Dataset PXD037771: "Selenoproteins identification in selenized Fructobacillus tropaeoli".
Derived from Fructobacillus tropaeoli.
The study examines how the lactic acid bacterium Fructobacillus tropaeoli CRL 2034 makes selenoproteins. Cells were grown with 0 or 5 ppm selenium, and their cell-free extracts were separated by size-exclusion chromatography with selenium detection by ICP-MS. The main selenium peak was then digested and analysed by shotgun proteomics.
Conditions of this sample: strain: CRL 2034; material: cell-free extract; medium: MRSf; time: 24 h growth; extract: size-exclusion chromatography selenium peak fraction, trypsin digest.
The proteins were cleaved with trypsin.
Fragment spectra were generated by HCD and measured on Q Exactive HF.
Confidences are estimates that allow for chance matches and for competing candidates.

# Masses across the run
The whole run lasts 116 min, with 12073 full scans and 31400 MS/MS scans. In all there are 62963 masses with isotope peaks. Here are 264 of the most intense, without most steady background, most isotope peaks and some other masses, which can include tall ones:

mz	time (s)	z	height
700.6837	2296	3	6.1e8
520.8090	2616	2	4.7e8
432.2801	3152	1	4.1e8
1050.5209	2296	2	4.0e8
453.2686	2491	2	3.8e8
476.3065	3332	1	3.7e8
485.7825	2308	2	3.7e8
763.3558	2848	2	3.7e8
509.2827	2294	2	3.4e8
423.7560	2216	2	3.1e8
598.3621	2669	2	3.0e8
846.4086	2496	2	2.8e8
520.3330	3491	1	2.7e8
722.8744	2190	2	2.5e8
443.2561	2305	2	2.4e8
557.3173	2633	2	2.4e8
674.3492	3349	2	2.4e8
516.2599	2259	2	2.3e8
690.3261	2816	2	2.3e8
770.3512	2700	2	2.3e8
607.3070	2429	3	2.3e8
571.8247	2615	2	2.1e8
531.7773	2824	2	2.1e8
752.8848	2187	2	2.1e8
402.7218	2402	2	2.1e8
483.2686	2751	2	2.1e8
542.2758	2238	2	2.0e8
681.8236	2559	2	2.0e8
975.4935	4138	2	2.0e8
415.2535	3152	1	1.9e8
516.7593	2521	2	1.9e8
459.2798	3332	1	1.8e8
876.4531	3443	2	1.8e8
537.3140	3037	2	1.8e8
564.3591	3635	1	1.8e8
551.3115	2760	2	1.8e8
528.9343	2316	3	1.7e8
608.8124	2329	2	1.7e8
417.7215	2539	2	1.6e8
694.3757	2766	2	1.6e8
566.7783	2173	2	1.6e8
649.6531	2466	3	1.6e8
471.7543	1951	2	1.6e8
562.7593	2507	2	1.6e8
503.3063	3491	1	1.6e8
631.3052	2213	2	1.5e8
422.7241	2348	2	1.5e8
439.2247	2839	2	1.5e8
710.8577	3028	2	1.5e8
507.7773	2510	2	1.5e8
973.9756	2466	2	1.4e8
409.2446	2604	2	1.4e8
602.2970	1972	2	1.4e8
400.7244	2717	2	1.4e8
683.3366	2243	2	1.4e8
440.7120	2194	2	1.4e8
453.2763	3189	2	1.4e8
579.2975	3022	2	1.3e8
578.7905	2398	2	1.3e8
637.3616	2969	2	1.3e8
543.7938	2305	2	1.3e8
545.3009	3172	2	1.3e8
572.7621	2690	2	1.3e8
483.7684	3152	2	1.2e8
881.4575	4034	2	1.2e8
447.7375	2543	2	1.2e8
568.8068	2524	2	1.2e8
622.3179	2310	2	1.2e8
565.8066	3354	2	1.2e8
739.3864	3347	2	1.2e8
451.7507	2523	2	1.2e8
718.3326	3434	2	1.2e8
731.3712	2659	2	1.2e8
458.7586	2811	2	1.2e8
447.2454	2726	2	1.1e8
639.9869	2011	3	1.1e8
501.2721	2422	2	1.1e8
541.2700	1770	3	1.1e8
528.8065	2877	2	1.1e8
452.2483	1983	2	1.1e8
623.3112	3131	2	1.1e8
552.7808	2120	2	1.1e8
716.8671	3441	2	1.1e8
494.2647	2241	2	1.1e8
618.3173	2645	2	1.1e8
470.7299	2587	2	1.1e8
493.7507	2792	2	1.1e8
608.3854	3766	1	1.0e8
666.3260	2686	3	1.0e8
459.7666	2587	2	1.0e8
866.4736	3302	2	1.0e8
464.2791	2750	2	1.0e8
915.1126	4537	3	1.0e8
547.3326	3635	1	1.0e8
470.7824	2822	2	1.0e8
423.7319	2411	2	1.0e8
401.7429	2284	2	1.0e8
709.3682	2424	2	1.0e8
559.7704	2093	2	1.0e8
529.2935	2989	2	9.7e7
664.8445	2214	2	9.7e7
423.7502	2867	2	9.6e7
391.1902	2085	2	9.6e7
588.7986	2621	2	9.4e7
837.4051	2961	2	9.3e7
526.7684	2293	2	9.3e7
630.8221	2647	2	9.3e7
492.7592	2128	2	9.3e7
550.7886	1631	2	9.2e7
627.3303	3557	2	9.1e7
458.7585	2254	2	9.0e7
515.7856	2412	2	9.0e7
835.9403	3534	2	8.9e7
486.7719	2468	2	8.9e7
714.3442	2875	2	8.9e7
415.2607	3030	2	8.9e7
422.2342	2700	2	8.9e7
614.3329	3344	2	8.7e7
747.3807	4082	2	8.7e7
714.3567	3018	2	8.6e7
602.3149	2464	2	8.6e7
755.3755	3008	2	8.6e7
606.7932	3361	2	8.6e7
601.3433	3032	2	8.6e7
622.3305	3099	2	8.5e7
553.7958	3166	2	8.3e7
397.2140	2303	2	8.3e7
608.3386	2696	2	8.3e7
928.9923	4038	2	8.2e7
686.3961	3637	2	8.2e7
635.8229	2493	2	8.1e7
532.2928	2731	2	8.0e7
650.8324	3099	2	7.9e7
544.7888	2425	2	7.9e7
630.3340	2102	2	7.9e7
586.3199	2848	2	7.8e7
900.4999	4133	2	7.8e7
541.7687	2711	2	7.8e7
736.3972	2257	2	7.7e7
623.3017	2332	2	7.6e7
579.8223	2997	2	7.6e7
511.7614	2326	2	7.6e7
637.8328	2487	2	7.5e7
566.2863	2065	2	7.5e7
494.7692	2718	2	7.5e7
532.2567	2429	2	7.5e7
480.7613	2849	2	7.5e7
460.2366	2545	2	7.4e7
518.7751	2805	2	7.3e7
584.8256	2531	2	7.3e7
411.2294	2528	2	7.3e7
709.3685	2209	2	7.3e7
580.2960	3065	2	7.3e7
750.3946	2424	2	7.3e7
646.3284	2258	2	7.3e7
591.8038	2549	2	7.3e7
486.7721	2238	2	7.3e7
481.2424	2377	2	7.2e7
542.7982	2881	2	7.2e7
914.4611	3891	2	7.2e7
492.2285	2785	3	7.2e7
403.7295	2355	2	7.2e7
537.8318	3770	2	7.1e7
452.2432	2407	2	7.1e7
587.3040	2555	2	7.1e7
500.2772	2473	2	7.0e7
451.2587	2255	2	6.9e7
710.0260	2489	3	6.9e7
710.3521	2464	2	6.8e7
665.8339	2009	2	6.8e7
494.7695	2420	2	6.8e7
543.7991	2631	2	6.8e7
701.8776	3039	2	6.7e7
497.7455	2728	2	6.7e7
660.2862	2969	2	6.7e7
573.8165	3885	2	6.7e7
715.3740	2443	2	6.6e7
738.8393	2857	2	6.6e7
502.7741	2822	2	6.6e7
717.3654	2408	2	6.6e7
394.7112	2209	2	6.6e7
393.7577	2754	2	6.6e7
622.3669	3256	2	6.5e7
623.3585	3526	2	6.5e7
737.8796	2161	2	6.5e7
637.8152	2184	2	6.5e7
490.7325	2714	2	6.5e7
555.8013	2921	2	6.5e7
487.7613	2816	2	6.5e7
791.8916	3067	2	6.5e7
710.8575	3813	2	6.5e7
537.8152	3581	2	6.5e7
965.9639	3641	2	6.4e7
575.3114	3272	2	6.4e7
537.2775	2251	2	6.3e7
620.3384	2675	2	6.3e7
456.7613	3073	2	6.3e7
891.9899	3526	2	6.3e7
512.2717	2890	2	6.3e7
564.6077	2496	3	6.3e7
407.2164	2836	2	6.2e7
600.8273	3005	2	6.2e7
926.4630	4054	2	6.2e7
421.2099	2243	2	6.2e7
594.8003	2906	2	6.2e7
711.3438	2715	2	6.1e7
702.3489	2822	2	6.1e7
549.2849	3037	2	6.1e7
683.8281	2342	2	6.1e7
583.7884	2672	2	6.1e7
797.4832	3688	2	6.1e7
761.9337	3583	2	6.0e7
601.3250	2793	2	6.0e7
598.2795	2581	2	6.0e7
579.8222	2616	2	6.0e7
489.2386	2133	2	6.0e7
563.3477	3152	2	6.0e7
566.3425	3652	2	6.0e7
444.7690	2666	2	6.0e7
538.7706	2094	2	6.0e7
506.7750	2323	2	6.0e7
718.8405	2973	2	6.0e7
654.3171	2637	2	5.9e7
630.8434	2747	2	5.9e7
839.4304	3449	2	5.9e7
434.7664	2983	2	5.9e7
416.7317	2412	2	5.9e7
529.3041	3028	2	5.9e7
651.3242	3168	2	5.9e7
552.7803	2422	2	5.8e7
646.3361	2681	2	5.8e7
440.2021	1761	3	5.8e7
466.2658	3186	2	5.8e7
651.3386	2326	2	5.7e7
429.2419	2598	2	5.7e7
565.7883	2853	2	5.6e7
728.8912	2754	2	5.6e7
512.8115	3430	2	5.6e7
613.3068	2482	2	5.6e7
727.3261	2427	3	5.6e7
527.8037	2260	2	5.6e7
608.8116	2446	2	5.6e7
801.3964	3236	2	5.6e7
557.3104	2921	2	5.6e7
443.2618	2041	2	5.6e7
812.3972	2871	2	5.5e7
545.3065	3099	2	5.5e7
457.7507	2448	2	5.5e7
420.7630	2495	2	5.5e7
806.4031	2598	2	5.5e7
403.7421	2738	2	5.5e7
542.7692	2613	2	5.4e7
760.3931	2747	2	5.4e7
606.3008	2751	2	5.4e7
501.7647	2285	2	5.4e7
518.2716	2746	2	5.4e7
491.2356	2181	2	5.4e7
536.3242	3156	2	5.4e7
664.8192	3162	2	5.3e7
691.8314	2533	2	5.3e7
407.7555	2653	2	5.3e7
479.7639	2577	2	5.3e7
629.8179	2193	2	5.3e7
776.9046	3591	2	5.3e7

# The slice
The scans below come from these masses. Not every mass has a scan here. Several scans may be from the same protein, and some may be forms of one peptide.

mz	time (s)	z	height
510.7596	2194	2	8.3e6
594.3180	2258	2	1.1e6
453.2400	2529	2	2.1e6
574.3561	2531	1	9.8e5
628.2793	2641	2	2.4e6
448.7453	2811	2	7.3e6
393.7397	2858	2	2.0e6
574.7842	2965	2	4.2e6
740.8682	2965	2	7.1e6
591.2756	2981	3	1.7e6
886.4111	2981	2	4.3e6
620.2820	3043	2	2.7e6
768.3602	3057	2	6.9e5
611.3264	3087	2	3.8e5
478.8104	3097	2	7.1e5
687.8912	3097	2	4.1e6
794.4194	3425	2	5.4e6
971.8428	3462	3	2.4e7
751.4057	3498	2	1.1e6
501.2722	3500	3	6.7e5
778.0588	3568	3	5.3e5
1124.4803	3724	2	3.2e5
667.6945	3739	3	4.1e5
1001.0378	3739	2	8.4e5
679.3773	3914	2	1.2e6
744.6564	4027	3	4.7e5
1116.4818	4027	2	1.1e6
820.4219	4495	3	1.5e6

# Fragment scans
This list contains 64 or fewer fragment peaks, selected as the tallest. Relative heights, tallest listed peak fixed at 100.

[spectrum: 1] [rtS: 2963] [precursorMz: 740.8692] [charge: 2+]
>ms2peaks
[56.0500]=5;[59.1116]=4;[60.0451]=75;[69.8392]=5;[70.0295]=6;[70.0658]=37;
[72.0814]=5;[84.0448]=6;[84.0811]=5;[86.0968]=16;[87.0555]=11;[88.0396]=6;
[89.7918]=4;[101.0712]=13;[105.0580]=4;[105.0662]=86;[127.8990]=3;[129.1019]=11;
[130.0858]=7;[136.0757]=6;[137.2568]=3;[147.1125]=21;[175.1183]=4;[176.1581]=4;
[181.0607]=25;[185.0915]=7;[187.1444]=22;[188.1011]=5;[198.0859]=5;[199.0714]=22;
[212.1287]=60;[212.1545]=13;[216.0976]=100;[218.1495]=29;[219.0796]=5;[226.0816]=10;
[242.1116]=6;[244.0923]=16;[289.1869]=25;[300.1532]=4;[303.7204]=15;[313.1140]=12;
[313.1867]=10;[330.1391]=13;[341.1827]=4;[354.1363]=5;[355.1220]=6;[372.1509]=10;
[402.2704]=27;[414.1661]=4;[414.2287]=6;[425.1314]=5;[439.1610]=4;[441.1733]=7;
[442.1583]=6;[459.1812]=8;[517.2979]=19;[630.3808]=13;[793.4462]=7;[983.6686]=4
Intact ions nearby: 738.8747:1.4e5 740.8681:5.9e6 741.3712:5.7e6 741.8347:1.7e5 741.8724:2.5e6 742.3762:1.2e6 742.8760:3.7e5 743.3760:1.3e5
Top hit: SQNEQTYLDLAAK (confidence 0.99)
From: Thymidylate synthase (thyA, A0ABM9MZU8)
Peak assignments:
y1	147.1125
y2	218.1495
y3	289.1869
y4	402.2704
y5	517.2979
y6	630.3808
y7	793.4462
b2	216.0976
b3	330.1391
b4	459.1812
y1-H2O	129.1019
y1-NH3	130.0858
b2-H2O	198.0859
b2-NH3	199.0714
b3-NH3	313.1140
b4-H2O	441.1733
b4-NH3	442.1583
a1	60.0451
a2	188.1011
internal NE-H2O	226.0816
internal NE	244.0923
internal DLA	300.1532
internal QNE	372.1509
Imm-E-H2O	84.0448
Imm-K-NH3	84.0811
Imm-L/I	86.0968
Imm-N	87.0555
Imm-D	88.0396
Imm-Q	101.0712
Imm-Y	136.0757

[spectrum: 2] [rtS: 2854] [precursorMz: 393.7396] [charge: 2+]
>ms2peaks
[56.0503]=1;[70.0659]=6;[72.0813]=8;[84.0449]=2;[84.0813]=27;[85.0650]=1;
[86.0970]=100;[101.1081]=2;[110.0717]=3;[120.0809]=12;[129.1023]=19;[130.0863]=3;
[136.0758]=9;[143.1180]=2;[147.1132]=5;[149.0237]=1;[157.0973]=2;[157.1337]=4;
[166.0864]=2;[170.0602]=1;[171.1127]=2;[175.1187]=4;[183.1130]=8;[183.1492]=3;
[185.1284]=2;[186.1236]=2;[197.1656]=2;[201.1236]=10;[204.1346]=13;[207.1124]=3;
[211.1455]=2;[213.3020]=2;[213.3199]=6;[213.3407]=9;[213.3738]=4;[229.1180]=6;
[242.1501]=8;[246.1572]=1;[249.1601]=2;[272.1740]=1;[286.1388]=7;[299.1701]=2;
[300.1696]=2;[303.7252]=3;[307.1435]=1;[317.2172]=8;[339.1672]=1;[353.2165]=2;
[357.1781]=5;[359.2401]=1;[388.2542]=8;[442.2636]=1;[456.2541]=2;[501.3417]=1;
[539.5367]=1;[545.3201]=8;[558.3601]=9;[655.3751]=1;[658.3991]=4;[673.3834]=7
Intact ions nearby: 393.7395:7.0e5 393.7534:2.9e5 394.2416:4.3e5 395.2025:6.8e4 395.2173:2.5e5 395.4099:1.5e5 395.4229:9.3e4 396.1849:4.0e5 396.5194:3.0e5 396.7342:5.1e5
Top hit: LDGLALGK (confidence 0.99)
From: Phosphoribosylamine--glycine ligase (purD, A0A3F3H1I1)
Peak assignments:
y1	147.1132
y2	204.1346
y3	317.2172
y4	388.2542
y5	501.3417
y6	558.3601
y7	673.3834
b2	229.1180
b3	286.1388
y1-H2O	129.1023
y1-NH3	130.0863
y2-H2O	186.1236
y7-H2O	655.3751
a2	201.1236
internal GL-CO	143.1180
internal LA-CO	157.1337
internal GL	171.1127
internal LA	185.1284
internal GLA	242.1501
internal DGLA	357.1781
Imm-K-NH3	84.0813
Imm-L/I	86.0970
Imm-K	101.1081

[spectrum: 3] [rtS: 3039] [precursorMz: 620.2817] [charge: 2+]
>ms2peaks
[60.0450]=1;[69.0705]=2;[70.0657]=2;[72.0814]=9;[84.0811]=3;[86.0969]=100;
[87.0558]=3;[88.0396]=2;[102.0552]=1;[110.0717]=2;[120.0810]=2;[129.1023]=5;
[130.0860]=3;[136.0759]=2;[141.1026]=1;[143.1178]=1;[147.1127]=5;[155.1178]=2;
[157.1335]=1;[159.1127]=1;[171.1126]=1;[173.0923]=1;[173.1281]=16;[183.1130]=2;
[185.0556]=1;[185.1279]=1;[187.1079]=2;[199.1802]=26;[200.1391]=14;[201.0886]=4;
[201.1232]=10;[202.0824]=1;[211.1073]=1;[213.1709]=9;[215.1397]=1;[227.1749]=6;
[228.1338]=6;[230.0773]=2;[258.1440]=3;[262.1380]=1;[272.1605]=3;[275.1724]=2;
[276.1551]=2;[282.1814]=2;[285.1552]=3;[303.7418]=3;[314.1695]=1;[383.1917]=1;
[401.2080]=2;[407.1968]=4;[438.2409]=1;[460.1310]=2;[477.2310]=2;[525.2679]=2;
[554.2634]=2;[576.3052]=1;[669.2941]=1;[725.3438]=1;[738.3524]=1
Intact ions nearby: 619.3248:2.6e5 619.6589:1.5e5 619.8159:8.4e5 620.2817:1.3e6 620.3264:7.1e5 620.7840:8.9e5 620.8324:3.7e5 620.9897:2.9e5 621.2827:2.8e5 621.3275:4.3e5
Top hit: ILNDDDFMEK (confidence 0.99)
From: Thymidylate synthase (thyA, A0ABM9MZU8)
Peak assignments:
y1	147.1127
y2	276.1551
y3	407.1968
y4	554.2634
y5	669.2941
b2	227.1749
y1-H2O	129.1023
y1-NH3	130.0860
y2-H2O	258.1440
a2	199.1802
internal LN-CO	200.1391
internal ND-CO	202.0824
internal LN	228.1338
internal ND	230.0773
internal NDDD	460.1310
Imm-K-NH3	84.0811
Imm-L/I	86.0969
Imm-N	87.0558
Imm-D	88.0396
Imm-E	102.0552
Imm-F	120.0810

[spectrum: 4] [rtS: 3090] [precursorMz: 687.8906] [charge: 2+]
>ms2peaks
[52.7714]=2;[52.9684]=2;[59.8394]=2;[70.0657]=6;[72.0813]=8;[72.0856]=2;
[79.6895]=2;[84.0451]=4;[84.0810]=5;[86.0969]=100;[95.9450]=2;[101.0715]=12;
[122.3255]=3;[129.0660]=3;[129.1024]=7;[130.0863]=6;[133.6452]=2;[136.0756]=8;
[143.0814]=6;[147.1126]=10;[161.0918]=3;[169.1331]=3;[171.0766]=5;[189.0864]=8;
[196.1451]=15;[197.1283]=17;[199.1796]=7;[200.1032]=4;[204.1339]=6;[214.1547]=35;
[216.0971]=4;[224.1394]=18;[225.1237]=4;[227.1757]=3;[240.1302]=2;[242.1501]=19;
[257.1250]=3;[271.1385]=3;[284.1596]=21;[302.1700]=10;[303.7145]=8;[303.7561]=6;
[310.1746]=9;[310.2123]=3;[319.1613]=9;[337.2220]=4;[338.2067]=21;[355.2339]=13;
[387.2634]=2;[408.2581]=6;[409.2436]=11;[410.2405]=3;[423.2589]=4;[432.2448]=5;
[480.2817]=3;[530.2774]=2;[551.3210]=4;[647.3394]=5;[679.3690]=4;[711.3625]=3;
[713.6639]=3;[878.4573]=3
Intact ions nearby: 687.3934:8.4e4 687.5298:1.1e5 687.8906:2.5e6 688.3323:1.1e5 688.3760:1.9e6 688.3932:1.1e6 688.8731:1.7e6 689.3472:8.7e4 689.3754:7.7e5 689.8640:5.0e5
Top hit: QLLAAAQQQLYK (confidence 0.99)
From: Membrane protein insertase YidC (yidC, A0ABN9YWA0)
Peak assignments:
y1	147.1126
y2	310.1746
y3	423.2589
y4	551.3210
y5	679.3690
y7	878.4573
b2	242.1501
b3	355.2339
y1-H2O	129.1024
y1-NH3	130.0863
b2-H2O	224.1394
b2-NH3	225.1237
b3-H2O	337.2220
b3-NH3	338.2067
b4-H2O	408.2581
b4-NH3	409.2436
b5-NH3	480.2817
a1	101.0715
a2	214.1547
internal AA	143.0814
internal LL-CO	199.1796
internal AQ	200.1032
internal LL	227.1757
internal QQ	257.1250
internal AAQ	271.1385
Imm-Q-NH3	84.0451
Imm-K-NH3	84.0810
Imm-L/I	86.0969
Imm-Y	136.0756

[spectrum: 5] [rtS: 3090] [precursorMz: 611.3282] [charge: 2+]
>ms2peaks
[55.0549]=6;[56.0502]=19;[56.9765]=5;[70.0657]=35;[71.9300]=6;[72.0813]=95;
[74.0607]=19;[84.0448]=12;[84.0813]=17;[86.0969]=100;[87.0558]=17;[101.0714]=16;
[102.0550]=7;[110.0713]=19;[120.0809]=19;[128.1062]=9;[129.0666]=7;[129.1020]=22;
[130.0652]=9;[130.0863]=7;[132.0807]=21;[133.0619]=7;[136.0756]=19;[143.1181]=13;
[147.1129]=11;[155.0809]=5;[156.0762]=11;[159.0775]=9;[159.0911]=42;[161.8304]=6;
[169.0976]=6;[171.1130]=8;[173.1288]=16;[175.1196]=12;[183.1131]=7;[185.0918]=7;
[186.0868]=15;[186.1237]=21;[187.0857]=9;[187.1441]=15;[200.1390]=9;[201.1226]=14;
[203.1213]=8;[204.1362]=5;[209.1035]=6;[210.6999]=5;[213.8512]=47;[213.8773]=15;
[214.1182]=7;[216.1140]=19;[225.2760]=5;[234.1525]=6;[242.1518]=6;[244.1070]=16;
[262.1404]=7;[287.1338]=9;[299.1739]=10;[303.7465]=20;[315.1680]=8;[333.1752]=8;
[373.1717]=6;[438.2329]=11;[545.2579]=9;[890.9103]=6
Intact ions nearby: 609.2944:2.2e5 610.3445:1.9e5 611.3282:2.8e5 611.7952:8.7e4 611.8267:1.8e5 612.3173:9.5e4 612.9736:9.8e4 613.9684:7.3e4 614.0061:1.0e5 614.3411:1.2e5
Top hit: VTNAIADVSFGK (confidence 0.55)
From: ABC transporter ATPase (FTRO_0080190, A0A3F3HGH9), if the peptide is right
Peak assignments:
y1	147.1129
y2	204.1362
y4	438.2329
b2	201.1226
b3	315.1680
y1-H2O	129.1020
y1-NH3	130.0863
y2-H2O	186.1237
b2-H2O	183.1131
a2	173.1288
internal TNA	287.1338
internal NAI	299.1739
internal ADVS	373.1717
Imm-V	72.0813
Imm-T	74.0607
Imm-K-NH3	84.0813
Imm-L/I	86.0969
Imm-N	87.0558
Imm-F	120.0809

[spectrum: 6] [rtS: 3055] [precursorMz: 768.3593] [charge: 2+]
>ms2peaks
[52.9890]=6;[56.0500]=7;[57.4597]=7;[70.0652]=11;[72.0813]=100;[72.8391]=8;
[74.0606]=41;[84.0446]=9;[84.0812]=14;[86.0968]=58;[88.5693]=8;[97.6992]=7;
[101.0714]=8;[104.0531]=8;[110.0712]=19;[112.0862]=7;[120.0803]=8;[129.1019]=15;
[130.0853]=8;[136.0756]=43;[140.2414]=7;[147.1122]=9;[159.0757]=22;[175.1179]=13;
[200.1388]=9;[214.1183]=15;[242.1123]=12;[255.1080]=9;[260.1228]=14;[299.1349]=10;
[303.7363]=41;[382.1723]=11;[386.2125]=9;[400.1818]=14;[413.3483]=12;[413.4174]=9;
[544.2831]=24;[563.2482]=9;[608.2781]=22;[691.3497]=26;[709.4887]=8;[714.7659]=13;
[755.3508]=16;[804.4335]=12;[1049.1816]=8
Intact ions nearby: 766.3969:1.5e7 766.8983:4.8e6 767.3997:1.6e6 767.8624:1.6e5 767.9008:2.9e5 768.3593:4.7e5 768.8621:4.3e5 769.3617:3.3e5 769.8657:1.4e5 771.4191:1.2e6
Top hit: TGTGTYSIFGTQM[Oxidation]R (confidence 0.90)
From: Thymidylate synthase (thyA, A0ABM9MZU8)
Peak assignments:
y1	175.1179
y5	608.2781
y6	755.3508
b2	159.0757
b3	260.1228
y3-CH4SO	386.2125
y5-CH4SO	544.2831
y6-CH4SO	691.3497
y7-CH4SO	804.4335
b3-H2O	242.1123
b4-H2O	299.1349
b5-H2O	400.1818
b6-H2O	563.2482
a1	74.0606
Imm-Q-NH3	84.0446
Imm-L/I	86.0968
Imm-Q	101.0714
Imm-M	104.0531
Imm-R-NH3	112.0862
Imm-F	120.0803
Imm-Y	136.0756

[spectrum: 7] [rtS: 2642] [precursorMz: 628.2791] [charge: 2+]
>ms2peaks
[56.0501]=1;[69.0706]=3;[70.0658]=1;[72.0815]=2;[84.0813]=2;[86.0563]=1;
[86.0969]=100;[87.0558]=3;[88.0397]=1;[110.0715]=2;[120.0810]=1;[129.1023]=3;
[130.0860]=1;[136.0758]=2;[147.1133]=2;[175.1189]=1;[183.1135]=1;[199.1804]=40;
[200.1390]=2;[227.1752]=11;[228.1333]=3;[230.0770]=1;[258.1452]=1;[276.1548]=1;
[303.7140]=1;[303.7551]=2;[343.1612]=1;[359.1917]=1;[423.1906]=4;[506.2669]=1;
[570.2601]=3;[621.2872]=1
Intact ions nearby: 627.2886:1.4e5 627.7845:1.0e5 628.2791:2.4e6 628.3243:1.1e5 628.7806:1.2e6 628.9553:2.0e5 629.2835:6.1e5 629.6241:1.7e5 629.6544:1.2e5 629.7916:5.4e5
Against scan 3, the neutral mass is about 15.99 Da heavier. The peaks in common include that scan's b2, y1 and y2. Shifted by that mass: that scan's y3 to 423.1906, y4 to 570.2601.
Top hit: ILNDDDFM[Oxidation]EK (confidence 0.99)
From: Thymidylate synthase (thyA, A0ABM9MZU8)
Peak assignments:
y1	147.1133
y2	276.1548
y3	423.1906
y4	570.2601
b2	227.1752
y1-H2O	129.1023
y1-NH3	130.0860
y2-H2O	258.1452
y3-CH4SO	359.1917
y5-CH4SO	621.2872
a2	199.1804
internal LN-CO	200.1390
internal LN	228.1333
internal ND	230.0770
internal LND	343.1612
Imm-K-NH3	84.0813
Imm-L/I	86.0969
Imm-N	87.0558
Imm-D	88.0397
Imm-F	120.0810

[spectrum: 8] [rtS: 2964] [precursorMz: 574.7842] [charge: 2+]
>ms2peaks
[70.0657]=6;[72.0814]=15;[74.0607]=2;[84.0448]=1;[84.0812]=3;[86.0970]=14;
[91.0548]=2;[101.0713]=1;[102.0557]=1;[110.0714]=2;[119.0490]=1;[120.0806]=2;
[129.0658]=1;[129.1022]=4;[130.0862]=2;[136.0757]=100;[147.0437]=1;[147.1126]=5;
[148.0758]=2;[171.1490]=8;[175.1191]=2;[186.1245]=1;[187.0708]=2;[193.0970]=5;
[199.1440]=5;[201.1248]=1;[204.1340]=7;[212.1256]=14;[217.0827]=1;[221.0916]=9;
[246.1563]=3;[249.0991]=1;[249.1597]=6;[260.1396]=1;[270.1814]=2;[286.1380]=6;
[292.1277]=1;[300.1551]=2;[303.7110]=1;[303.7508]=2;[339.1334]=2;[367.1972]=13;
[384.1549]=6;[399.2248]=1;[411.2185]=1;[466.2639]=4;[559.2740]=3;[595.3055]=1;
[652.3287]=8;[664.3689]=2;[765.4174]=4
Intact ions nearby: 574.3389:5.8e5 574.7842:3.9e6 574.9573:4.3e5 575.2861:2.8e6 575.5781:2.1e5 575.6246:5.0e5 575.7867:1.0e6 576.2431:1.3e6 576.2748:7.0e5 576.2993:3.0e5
Top hit: YGYIGEVYGK (confidence 0.99)
From: Thymidylate synthase (thyA, A0ABM9MZU8)
Peak assignments:
y1	147.1126
y2	204.1340
y3	367.1972
y4	466.2639
y5	595.3055
y6	652.3287
y7	765.4174
b2	221.0916
b3	384.1549
y1-H2O	129.1022
y1-NH3	130.0862
y2-H2O	186.1245
a2	193.0970
internal GE	187.0708
internal GEV	286.1380
internal IGE	300.1551
internal IGEV	399.2248
Imm-V	72.0814
Imm-E-H2O	84.0448
Imm-K-NH3	84.0812
Imm-L/I	86.0970
Imm-E	102.0557
Imm-Y	136.0757

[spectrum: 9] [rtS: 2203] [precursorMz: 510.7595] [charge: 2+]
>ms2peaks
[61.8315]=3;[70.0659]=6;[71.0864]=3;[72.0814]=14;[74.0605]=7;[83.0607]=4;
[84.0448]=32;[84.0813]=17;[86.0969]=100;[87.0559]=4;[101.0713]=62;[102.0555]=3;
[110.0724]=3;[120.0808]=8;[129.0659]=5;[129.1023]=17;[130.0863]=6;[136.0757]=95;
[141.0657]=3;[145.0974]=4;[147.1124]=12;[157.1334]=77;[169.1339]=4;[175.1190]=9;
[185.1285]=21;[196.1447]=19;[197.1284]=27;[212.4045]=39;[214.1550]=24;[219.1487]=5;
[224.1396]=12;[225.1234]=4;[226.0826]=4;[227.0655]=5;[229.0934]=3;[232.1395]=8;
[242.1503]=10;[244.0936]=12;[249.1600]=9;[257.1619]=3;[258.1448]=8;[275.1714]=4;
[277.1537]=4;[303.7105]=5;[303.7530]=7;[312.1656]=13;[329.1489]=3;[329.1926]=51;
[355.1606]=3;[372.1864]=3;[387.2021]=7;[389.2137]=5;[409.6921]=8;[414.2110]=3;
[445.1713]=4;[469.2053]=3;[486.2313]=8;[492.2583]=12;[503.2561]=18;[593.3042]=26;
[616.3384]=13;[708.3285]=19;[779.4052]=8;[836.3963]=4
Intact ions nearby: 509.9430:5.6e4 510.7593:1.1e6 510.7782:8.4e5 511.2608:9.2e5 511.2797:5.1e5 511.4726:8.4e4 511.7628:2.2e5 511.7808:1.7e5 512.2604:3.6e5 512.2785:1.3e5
Top hit: ALQDTYPGR (confidence 0.99)
From: Membrane protein insertase YidC (yidC, A0ABN9YWA0)
Peak assignments:
y1	175.1190
y2	232.1395
y3	329.1926
y4	492.2583
y5	593.3042
y6	708.3285
y7	836.3963
b2	185.1285
y3-NH3	312.1656
y7-H2O^2	409.6921
a2	157.1334
internal QD	244.0936
Imm-P	70.0659
Imm-T	74.0605
Imm-Q-NH3	84.0448
Imm-L/I	86.0969
Imm-Q	101.0713
Imm-Y	136.0757
Likely also present: QLYLNNQK (2+, m/z 510.78): y1 147.1124, b2 242.1503, y2 275.1714, y3 389.2137, y4 503.2561, y5 616.3384, y6 779.4052

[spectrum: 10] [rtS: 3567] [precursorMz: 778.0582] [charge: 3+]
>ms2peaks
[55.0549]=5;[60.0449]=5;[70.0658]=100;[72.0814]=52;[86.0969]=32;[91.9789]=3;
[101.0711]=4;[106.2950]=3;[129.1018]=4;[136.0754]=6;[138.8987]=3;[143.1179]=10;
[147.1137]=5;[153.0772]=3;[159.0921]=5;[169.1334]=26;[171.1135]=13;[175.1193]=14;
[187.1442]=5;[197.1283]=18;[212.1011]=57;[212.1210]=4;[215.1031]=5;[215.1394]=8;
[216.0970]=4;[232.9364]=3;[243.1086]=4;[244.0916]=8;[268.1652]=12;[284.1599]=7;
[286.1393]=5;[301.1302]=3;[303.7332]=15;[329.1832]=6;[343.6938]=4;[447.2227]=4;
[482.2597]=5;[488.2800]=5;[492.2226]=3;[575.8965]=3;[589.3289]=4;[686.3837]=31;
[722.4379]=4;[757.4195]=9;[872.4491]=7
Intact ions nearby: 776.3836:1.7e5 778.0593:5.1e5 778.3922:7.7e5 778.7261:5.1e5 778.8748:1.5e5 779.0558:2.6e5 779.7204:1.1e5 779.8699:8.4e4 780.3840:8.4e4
Top hit: unidentified

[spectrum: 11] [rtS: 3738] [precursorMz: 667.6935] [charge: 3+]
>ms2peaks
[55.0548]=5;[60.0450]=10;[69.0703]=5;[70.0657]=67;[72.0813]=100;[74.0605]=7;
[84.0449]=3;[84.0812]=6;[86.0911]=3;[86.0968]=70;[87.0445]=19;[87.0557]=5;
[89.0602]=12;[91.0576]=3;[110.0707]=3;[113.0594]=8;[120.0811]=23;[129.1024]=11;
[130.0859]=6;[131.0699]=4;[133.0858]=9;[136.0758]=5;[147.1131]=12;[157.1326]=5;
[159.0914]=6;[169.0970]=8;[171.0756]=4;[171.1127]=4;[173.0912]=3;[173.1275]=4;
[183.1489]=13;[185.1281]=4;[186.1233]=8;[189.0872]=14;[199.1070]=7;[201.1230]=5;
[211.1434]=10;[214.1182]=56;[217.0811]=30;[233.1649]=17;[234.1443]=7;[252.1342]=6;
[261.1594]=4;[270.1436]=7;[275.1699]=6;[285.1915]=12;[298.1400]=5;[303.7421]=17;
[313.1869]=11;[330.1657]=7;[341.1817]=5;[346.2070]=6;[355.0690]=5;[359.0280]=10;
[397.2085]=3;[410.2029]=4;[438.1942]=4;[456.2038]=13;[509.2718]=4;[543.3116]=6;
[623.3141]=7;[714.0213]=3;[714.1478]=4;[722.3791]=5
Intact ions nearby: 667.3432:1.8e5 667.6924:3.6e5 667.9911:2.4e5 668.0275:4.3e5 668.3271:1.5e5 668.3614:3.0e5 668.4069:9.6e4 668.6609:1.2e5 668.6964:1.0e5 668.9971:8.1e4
Top hit: GGVVPTAADLSPLTVNYAGAK (confidence 0.90)
From: Phosphoribosylamine--glycine ligase (purD, A0A3F3H1I1)
Peak assignments:
y1	147.1131
y1^2	74.0605
y3	275.1699
y4	346.2070
y5	509.2718
y6	623.3141
y7	722.3791
b3	214.1182
b4	313.1869
y1-H2O	129.1024
y1-NH3	130.0859
y2-NH3	201.1230
a2	87.0557
a3	186.1233
a4	285.1915
internal PT-CO	171.1127
internal TA	173.0912
internal PL-CO	183.1489
internal PT	199.1070
internal PL	211.1434
internal PTA-H2O	252.1342
internal PTA	270.1436
internal PTAA	341.1817
Imm-S	60.0450
Imm-P	70.0657
Imm-V	72.0813
Imm-K-NH3	84.0812
Imm-L/I	86.0968
Imm-Y	136.0758

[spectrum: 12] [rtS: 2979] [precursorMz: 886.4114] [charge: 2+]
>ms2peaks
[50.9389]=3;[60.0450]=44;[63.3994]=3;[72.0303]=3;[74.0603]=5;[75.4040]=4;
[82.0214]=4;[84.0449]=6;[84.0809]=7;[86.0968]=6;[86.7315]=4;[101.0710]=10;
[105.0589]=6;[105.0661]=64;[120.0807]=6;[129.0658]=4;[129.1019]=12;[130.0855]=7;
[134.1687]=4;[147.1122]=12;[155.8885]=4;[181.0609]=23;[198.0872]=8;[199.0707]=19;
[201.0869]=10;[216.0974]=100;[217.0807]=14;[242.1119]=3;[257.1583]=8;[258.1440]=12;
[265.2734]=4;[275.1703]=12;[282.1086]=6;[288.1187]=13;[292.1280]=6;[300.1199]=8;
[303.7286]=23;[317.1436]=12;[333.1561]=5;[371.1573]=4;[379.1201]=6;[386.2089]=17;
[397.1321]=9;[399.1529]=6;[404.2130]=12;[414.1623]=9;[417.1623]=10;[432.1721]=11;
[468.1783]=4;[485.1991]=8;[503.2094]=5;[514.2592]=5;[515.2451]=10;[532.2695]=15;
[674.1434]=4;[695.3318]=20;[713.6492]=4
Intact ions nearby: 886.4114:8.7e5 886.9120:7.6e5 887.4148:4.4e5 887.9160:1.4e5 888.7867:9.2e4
Top hit: SQTDAEFNALYQEQK (confidence 0.99)
From: Thymidylate synthase (thyA, A0ABM9MZU8)
Peak assignments:
y1	147.1122
y2	275.1703
y3	404.2130
y4	532.2695
y5	695.3318
b2	216.0974
b3	317.1436
b4	432.1721
b5	503.2094
y1-H2O	129.1019
y1-NH3	130.0855
y2-H2O	257.1583
y2-NH3	258.1440
y4-H2O	514.2592
y4-NH3	515.2451
b2-H2O	198.0872
b2-NH3	199.0707
b3-NH3	300.1199
b4-H2O	414.1623
b5-H2O	485.1991
a1	60.0450
internal AE	201.0869
internal TD	217.0807
internal TDA	288.1187
internal YQ	292.1280
internal FNA	333.1561
internal TDAE	417.1623
Imm-T	74.0603
Imm-E-H2O	84.0449
Imm-K-NH3	84.0809
Imm-L/I	86.0968
Imm-Q	101.0710
Imm-F	120.0807

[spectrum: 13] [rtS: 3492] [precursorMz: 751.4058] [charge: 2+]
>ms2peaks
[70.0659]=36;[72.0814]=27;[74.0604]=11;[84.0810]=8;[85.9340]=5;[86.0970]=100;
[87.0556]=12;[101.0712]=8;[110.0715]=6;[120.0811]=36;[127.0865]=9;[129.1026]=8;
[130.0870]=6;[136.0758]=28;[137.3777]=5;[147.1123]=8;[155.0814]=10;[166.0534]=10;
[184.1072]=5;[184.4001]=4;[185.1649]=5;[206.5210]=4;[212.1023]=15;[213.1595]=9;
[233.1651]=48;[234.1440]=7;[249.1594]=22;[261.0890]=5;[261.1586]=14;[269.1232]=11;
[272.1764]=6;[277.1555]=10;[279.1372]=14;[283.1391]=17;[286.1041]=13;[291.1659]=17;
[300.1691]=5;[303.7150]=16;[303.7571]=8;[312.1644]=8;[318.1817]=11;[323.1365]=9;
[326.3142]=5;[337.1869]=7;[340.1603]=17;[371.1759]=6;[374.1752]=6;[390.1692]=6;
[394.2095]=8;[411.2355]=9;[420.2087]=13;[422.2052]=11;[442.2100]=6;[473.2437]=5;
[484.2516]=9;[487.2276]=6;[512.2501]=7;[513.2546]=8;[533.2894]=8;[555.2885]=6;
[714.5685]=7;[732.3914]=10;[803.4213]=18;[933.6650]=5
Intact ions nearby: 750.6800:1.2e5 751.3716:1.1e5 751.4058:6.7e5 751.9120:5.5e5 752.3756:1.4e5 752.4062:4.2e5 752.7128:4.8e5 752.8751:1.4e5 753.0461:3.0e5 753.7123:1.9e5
Top hit: IFGPNAVAAQLEGSK (confidence 0.99)
From: Phosphoribosylamine--glycine ligase (purD, A0A3F3H1I1)
Peak assignments:
y1	147.1123
y2	234.1440
y3	291.1659
y4	420.2087
y5	533.2894
y7	732.3914
y8	803.4213
b2	261.1586
b3	318.1817
y1-H2O	129.1026
y1-NH3	130.0870
b3-H2O	300.1691
b5-NH3	512.2501
a2	233.1651
internal GP-CO	127.0865
internal GP	155.0814
internal PN-CO	184.1072
internal PN	212.1023
internal GPN	269.1232
internal PNA	283.1391
internal GPNA	340.1603
Imm-P	70.0659
Imm-V	72.0814
Imm-K-NH3	84.0810
Imm-L/I	86.0970
Imm-N	87.0556
Imm-Q	101.0712
Imm-F	120.0811

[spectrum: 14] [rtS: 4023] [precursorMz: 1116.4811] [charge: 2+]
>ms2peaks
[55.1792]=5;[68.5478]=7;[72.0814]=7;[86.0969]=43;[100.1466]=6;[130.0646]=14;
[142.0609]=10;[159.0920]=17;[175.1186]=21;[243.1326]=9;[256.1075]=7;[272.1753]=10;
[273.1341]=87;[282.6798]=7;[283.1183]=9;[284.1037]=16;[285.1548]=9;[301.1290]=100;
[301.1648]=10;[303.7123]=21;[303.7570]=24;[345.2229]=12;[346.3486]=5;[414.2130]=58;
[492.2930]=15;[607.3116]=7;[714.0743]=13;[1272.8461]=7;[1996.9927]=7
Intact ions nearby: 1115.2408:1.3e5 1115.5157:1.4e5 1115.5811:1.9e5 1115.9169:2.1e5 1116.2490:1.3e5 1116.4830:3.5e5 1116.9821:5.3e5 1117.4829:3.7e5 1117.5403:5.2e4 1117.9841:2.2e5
Top hit: NWIESDEYSGPDMTDFGLR (confidence 0.90)
From: Thymidylate synthase (thyA, A0ABM9MZU8) (or a close relative)
Peak assignments:
y1	175.1186
y3	345.2229
y4	492.2930
b2	301.1290
b3	414.2130
b2-H2O	283.1183
b2-NH3	284.1037
a2	273.1341
internal IE	243.1326
Imm-L/I	86.0969
Imm-W	159.0920

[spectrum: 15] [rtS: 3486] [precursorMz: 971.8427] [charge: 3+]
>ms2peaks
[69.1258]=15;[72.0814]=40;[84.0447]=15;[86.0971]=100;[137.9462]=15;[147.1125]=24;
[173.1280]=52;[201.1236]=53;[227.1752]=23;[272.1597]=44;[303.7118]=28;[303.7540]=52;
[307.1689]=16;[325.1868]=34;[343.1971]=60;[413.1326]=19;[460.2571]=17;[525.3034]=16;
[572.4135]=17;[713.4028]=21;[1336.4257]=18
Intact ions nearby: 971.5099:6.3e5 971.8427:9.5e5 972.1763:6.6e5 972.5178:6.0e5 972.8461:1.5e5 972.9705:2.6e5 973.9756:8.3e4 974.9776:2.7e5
Top hit: no peptide assigned

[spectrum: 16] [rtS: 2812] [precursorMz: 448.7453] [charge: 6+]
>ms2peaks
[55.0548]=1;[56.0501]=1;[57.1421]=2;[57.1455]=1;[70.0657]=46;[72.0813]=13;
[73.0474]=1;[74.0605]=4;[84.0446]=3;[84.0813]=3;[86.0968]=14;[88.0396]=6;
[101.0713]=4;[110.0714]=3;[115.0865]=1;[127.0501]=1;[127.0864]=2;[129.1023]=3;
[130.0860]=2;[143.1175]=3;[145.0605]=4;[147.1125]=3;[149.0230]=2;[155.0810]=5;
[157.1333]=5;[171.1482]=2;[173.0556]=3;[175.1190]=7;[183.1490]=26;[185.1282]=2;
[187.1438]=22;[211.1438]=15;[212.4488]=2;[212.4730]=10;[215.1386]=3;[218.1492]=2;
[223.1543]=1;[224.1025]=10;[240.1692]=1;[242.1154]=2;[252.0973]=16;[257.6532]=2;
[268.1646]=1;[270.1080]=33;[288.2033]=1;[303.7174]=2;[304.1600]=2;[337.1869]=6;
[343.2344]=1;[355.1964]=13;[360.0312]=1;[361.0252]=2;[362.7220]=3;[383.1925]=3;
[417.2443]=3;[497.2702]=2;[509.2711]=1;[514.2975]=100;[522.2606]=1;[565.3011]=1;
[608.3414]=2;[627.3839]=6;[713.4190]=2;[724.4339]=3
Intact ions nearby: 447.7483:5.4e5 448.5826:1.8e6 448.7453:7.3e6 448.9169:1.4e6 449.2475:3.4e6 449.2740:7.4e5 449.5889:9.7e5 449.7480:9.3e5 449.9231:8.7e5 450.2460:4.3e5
Top hit: unknown

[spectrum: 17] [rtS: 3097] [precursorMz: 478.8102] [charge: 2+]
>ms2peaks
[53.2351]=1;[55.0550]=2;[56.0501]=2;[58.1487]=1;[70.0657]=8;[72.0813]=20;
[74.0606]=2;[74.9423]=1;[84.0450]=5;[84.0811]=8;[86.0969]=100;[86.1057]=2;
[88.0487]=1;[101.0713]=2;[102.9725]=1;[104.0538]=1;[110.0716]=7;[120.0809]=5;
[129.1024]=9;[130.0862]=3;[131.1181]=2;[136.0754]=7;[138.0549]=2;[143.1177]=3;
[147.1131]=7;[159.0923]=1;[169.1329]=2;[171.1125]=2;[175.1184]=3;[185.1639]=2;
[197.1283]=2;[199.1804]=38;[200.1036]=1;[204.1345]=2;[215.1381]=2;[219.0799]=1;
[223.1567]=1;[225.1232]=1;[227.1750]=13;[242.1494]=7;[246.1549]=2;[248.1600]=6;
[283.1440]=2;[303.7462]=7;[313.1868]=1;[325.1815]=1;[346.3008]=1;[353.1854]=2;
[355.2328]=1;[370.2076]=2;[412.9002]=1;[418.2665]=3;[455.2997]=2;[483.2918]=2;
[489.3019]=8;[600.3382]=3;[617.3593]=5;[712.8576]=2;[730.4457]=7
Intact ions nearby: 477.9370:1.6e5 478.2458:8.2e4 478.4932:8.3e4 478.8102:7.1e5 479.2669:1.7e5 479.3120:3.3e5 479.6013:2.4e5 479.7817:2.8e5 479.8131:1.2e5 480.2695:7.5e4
Top hit: LLLQAGITK (confidence 0.99)
From: Deoxycytidylate deaminase (ComEB) (R53137_KAKDMLNK_01345, A0ABM9MZT7)
Peak assignments:
y1	147.1131
y2	248.1600
y4	418.2665
y5	489.3019
y6	617.3593
y7	730.4457
b2	227.1750
y1-H2O	129.1024
y1-NH3	130.0862
y6-NH3	600.3382
a2	199.1804
internal GI-CO	143.1177
internal GI	171.1125
internal IT-H2O	197.1283
internal QA	200.1036
internal IT	215.1381
internal LQ	242.1494
internal LQA	313.1868
internal LLQ	355.2328
internal LQAG	370.2076
Imm-T	74.0606
Imm-Q-NH3	84.0450
Imm-K-NH3	84.0811
Imm-L/I	86.0969
Imm-Q	101.0713

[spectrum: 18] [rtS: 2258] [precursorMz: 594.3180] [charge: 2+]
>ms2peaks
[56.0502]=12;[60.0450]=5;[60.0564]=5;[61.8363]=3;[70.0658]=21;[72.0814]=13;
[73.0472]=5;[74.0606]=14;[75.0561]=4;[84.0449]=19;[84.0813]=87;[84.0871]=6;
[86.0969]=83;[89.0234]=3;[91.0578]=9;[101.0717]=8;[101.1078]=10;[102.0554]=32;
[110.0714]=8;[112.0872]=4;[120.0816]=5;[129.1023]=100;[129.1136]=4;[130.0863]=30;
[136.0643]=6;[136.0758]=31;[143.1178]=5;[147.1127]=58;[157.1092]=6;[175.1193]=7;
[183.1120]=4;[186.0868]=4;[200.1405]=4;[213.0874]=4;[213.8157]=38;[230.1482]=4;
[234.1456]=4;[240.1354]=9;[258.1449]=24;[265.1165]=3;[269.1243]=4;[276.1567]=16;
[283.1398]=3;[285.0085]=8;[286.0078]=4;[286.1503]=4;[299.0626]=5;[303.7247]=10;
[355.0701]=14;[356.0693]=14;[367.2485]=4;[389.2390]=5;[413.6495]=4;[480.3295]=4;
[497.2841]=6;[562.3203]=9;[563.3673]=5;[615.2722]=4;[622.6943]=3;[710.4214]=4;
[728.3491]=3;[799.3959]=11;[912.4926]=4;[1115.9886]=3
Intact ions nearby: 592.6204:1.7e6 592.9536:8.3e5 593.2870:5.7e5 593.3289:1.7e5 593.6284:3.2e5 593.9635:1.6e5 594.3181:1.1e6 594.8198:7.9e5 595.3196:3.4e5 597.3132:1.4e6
Top hit: EREEALALEK (confidence 0.99)
From: Membrane protein insertase YidC (yidC, A0ABN9YWA0)
Peak assignments:
y1	147.1127
y2	276.1567
y3	389.2390
b2	286.1503
b5	615.2722
b6	728.3491
b7	799.3959
y1-H2O	129.1023
y1-NH3	130.0863
y2-H2O	258.1449
b2-NH3	269.1243
a1	102.0554
Imm-E-H2O	84.0449
Imm-K-NH3	84.0813
Imm-L/I	86.0969
Imm-K	101.1078
Imm-R-NH3	112.0872
Imm-R	129.1136

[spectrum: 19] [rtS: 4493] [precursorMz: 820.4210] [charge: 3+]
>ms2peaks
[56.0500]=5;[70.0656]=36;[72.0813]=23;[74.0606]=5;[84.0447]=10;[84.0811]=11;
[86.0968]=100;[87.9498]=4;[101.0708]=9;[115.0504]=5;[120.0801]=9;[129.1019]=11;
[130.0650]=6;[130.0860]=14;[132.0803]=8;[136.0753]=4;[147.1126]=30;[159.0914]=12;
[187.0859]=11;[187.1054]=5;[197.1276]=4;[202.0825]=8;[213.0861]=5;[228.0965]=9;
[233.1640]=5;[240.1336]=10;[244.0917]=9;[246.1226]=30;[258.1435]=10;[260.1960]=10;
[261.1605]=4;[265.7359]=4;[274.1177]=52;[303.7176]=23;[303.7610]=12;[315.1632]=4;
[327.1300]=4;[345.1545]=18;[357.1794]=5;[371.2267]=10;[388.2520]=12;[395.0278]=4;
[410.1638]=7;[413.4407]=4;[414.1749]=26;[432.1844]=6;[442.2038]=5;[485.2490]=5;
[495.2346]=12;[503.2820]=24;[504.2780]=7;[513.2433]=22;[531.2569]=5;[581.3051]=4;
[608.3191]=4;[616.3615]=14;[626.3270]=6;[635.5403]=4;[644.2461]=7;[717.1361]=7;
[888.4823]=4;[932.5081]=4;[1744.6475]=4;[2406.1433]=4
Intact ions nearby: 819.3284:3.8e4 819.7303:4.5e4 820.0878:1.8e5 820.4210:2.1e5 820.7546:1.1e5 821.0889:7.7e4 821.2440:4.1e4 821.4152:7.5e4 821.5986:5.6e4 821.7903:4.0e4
Top hit: SWASVLPDGGTTDQISNLIDQIK isolated at M+1 (confidence 0.90)
From: Thymidylate synthase (thyA, A0ABM9MZU8)
Peak assignments:
y1	147.1126
y1^2	74.0606
y2	260.1960
y3	388.2520
y4	503.2820
y5	616.3615
b2	274.1177
b3	345.1545
b4	432.1844
b5	531.2569
y1-H2O	129.1019
y1-NH3	130.0860
y3-NH3	371.2267
b4-H2O	414.1749
b5-H2O	513.2433
b6-H2O	626.3270
a2	246.1226
internal GG	115.0504
internal SV	187.1054
internal SN	202.0825
internal PD	213.0861
internal ASV-H2O	240.1336
internal DQ	244.0917
internal ASV	258.1435
internal ISN	315.1632
internal PDGG	327.1300
Imm-P	70.0656
Imm-V	72.0813
Imm-Q-NH3	84.0447
Imm-K-NH3	84.0811
Imm-L/I	86.0968
Imm-Q	101.0708
Imm-W	159.0914

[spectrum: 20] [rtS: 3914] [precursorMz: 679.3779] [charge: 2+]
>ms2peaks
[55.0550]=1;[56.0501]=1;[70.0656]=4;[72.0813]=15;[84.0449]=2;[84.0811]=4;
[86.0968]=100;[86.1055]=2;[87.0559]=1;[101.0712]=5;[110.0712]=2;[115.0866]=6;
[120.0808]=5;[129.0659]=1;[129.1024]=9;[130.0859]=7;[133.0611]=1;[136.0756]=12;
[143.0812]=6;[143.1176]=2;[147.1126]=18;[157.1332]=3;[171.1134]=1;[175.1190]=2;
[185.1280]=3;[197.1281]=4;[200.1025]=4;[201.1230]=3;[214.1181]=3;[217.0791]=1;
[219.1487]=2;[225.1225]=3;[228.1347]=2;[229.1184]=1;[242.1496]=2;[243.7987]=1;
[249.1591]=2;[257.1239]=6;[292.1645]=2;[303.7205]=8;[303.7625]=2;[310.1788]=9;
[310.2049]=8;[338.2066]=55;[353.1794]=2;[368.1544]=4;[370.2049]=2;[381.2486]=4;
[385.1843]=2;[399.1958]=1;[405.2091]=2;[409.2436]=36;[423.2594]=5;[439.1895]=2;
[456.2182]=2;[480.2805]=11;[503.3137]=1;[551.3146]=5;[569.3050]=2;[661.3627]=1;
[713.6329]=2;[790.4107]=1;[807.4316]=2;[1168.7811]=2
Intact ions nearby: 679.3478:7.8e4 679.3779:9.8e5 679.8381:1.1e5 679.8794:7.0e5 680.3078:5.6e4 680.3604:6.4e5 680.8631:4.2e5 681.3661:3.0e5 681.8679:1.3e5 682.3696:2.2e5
Compared with scan 4, this peptide measures about 17.03 Da lighter. Recurring here: scan 4's y1, y2 and y3. Moved by the same mass: that scan's b2 to 225.1225, b3 to 338.2066.
Top hit: [Gln->pyro-Glu]-QLLAAAQQQLYK (confidence 0.99)
From: Membrane protein insertase YidC (yidC, A0ABN9YWA0)
Peak assignments:
y1	147.1126
y2	310.1788
y3	423.2594
b2	225.1225
b3	338.2066
b4	409.2436
b5	480.2805
b6	551.3146
b8	807.4316
y1-H2O	129.1024
y1-NH3	130.0859
y2-H2O	292.1645
b7-H2O	661.3627
b8-NH3	790.4107
a1	84.0449
a2	197.1281
a4	381.2486
internal AA-CO	115.0866
internal AA	143.0812
internal LA-CO	157.1332
internal LA	185.1280
internal AQ	200.1025
internal AAA	214.1181
internal QL	242.1496
internal QQ	257.1239
internal QQL	370.2049
internal QQQ	385.1843
internal AAQQ	399.1958
internal QLY	405.2091
internal AQQQ	456.2182
Imm-K-NH3	84.0811
Imm-L/I	86.0968
Imm-Q	101.0712
Imm-Y	136.0756

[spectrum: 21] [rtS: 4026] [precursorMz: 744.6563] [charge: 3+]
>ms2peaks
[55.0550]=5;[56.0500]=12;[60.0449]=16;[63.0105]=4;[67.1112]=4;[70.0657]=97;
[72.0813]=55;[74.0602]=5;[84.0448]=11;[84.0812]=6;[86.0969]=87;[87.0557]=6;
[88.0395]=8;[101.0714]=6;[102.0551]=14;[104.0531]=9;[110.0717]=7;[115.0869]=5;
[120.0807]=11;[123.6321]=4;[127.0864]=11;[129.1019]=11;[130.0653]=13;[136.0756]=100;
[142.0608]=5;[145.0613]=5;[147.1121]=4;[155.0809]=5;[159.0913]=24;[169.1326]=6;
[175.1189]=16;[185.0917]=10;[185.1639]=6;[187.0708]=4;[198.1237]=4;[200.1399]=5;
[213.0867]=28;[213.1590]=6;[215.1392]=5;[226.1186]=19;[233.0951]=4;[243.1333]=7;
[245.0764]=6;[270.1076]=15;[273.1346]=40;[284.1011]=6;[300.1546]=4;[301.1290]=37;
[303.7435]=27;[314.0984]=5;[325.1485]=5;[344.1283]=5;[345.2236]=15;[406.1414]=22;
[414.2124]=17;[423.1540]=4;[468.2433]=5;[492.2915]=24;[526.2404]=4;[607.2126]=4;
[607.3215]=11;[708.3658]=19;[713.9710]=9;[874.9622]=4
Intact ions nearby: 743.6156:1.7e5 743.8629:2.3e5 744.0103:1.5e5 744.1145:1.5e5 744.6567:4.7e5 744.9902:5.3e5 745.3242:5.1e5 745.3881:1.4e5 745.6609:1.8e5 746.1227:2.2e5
The same neutral mass as scan 14, at another charge and at about the same time. Shared peaks include that scan's b2, b3, y1, y3 and y4.
Top hit: NWIESDEYSGPDMTDFGLR (confidence 0.90)
From: Thymidylate synthase (thyA, A0ABM9MZU8) (or a close relative)
Peak assignments:
y1	175.1189
y3	345.2236
y4	492.2915
y5	607.3215
y6	708.3658
b2	301.1290
b3	414.2124
b2-NH3	284.1011
a1	87.0557
a2	273.1346
internal GP-CO	127.0864
internal SG	145.0613
internal GP	155.0809
internal PD-CO	185.0917
internal PD	213.0867
internal IE-CO	215.1392
internal MT	233.0951
internal IE	243.1333
internal DE	245.0764
internal GPD	270.1076
internal PDM	344.1283
Imm-S	60.0449
Imm-P	70.0657
Imm-T	74.0602
Imm-E-H2O	84.0448
Imm-L/I	86.0969
Imm-D	88.0395
Imm-E	102.0551
Imm-M	104.0531
Imm-F	120.0807
Imm-Y	136.0756
Imm-W	159.0913

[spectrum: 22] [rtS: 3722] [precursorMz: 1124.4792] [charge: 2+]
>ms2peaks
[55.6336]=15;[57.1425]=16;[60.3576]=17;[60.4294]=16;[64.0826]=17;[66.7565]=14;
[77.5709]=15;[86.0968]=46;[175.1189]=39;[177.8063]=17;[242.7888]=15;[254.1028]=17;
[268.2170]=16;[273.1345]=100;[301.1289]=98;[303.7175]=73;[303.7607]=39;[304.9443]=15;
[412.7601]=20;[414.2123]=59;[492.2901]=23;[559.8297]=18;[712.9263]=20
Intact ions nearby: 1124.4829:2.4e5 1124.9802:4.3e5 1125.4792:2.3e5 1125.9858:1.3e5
Against scan 14, the neutral mass is about 16.00 Da heavier. Recurring here: scan 14's b2, b3, y1 and y4.
Top hit: NWIESDEYSGPDM[Oxidation]TDFGLR (confidence 0.60)
From: Thymidylate synthase (thyA, A0ABM9MZU8) (or a close relative), if the peptide is right
Peak assignments:
y1	175.1189
y4	492.2901
b2	301.1289
b3	414.2123
a2	273.1345
Imm-L/I	86.0968

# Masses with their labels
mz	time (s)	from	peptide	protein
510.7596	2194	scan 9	ALQDTYPGR	yidC
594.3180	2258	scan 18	EREEALALEK	yidC
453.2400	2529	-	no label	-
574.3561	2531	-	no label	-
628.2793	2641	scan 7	ILNDDDFM[Oxidation]EK	thyA
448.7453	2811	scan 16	no label	-
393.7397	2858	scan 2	LDGLALGK	purD
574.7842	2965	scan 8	YGYIGEVYGK	thyA
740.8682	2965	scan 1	SQNEQTYLDLAAK	thyA
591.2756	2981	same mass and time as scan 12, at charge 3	SQTDAEFNALYQEQK	thyA
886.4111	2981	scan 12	SQTDAEFNALYQEQK	thyA
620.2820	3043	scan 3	ILNDDDFMEK	thyA
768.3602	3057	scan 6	TGTGTYSIFGTQM[Oxidation]R	thyA
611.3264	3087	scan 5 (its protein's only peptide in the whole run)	VTNAIADVSFGK (uncertain)	ABC transporter ATPase (A0A3F3HGH9), if the peptide is right (rests on one peptide)
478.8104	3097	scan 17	LLLQAGITK	Deoxycytidylate deaminase (ComEB) (A0ABM9MZT7)
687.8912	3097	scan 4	QLLAAAQQQLYK	yidC
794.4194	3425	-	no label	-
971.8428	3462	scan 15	no label	-
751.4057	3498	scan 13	IFGPNAVAAQLEGSK	purD
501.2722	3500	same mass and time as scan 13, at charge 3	IFGPNAVAAQLEGSK	purD
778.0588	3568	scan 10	no label	-
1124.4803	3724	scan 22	NWIESDEYSGPDM[Oxidation]TDFGLR (uncertain)	thyA (or a close relative), if the peptide is right
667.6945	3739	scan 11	GGVVPTAADLSPLTVNYAGAK	purD
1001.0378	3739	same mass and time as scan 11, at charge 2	GGVVPTAADLSPLTVNYAGAK	purD
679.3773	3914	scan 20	[Gln->pyro-Glu]-QLLAAAQQQLYK	yidC
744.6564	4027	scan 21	NWIESDEYSGPDMTDFGLR	thyA (or a close relative)
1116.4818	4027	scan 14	NWIESDEYSGPDMTDFGLR	thyA (or a close relative)
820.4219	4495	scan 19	SWASVLPDGGTTDQISNLIDQIK isolated at M+1	thyA

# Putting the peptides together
- Scans 1, 3, 6, 7, 8, 12, 14, 19 and 21: 7 peptides of Thymidylate synthase (thyA, A0ABM9MZU8). These scans cover residues 2-14, 26-39, 91-124, 131-150 and 154-176 of its 320 residues. 1 of the peptides could also come from a close relative. Scan 22 may belong here too.
- Scans 2, 11 and 13: 3 peptides of Phosphoribosylamine--glycine ligase (purD, A0A3F3H1I1). These scans cover residues 91-105, 146-153 and 343-363 of its 420 residues.
- Scans 4, 9, 18 and 20: 3 peptides of Membrane protein insertase YidC (yidC, A0ABN9YWA0). These scans cover residues 103-111, 117-128 and 255-264 of its 282 residues.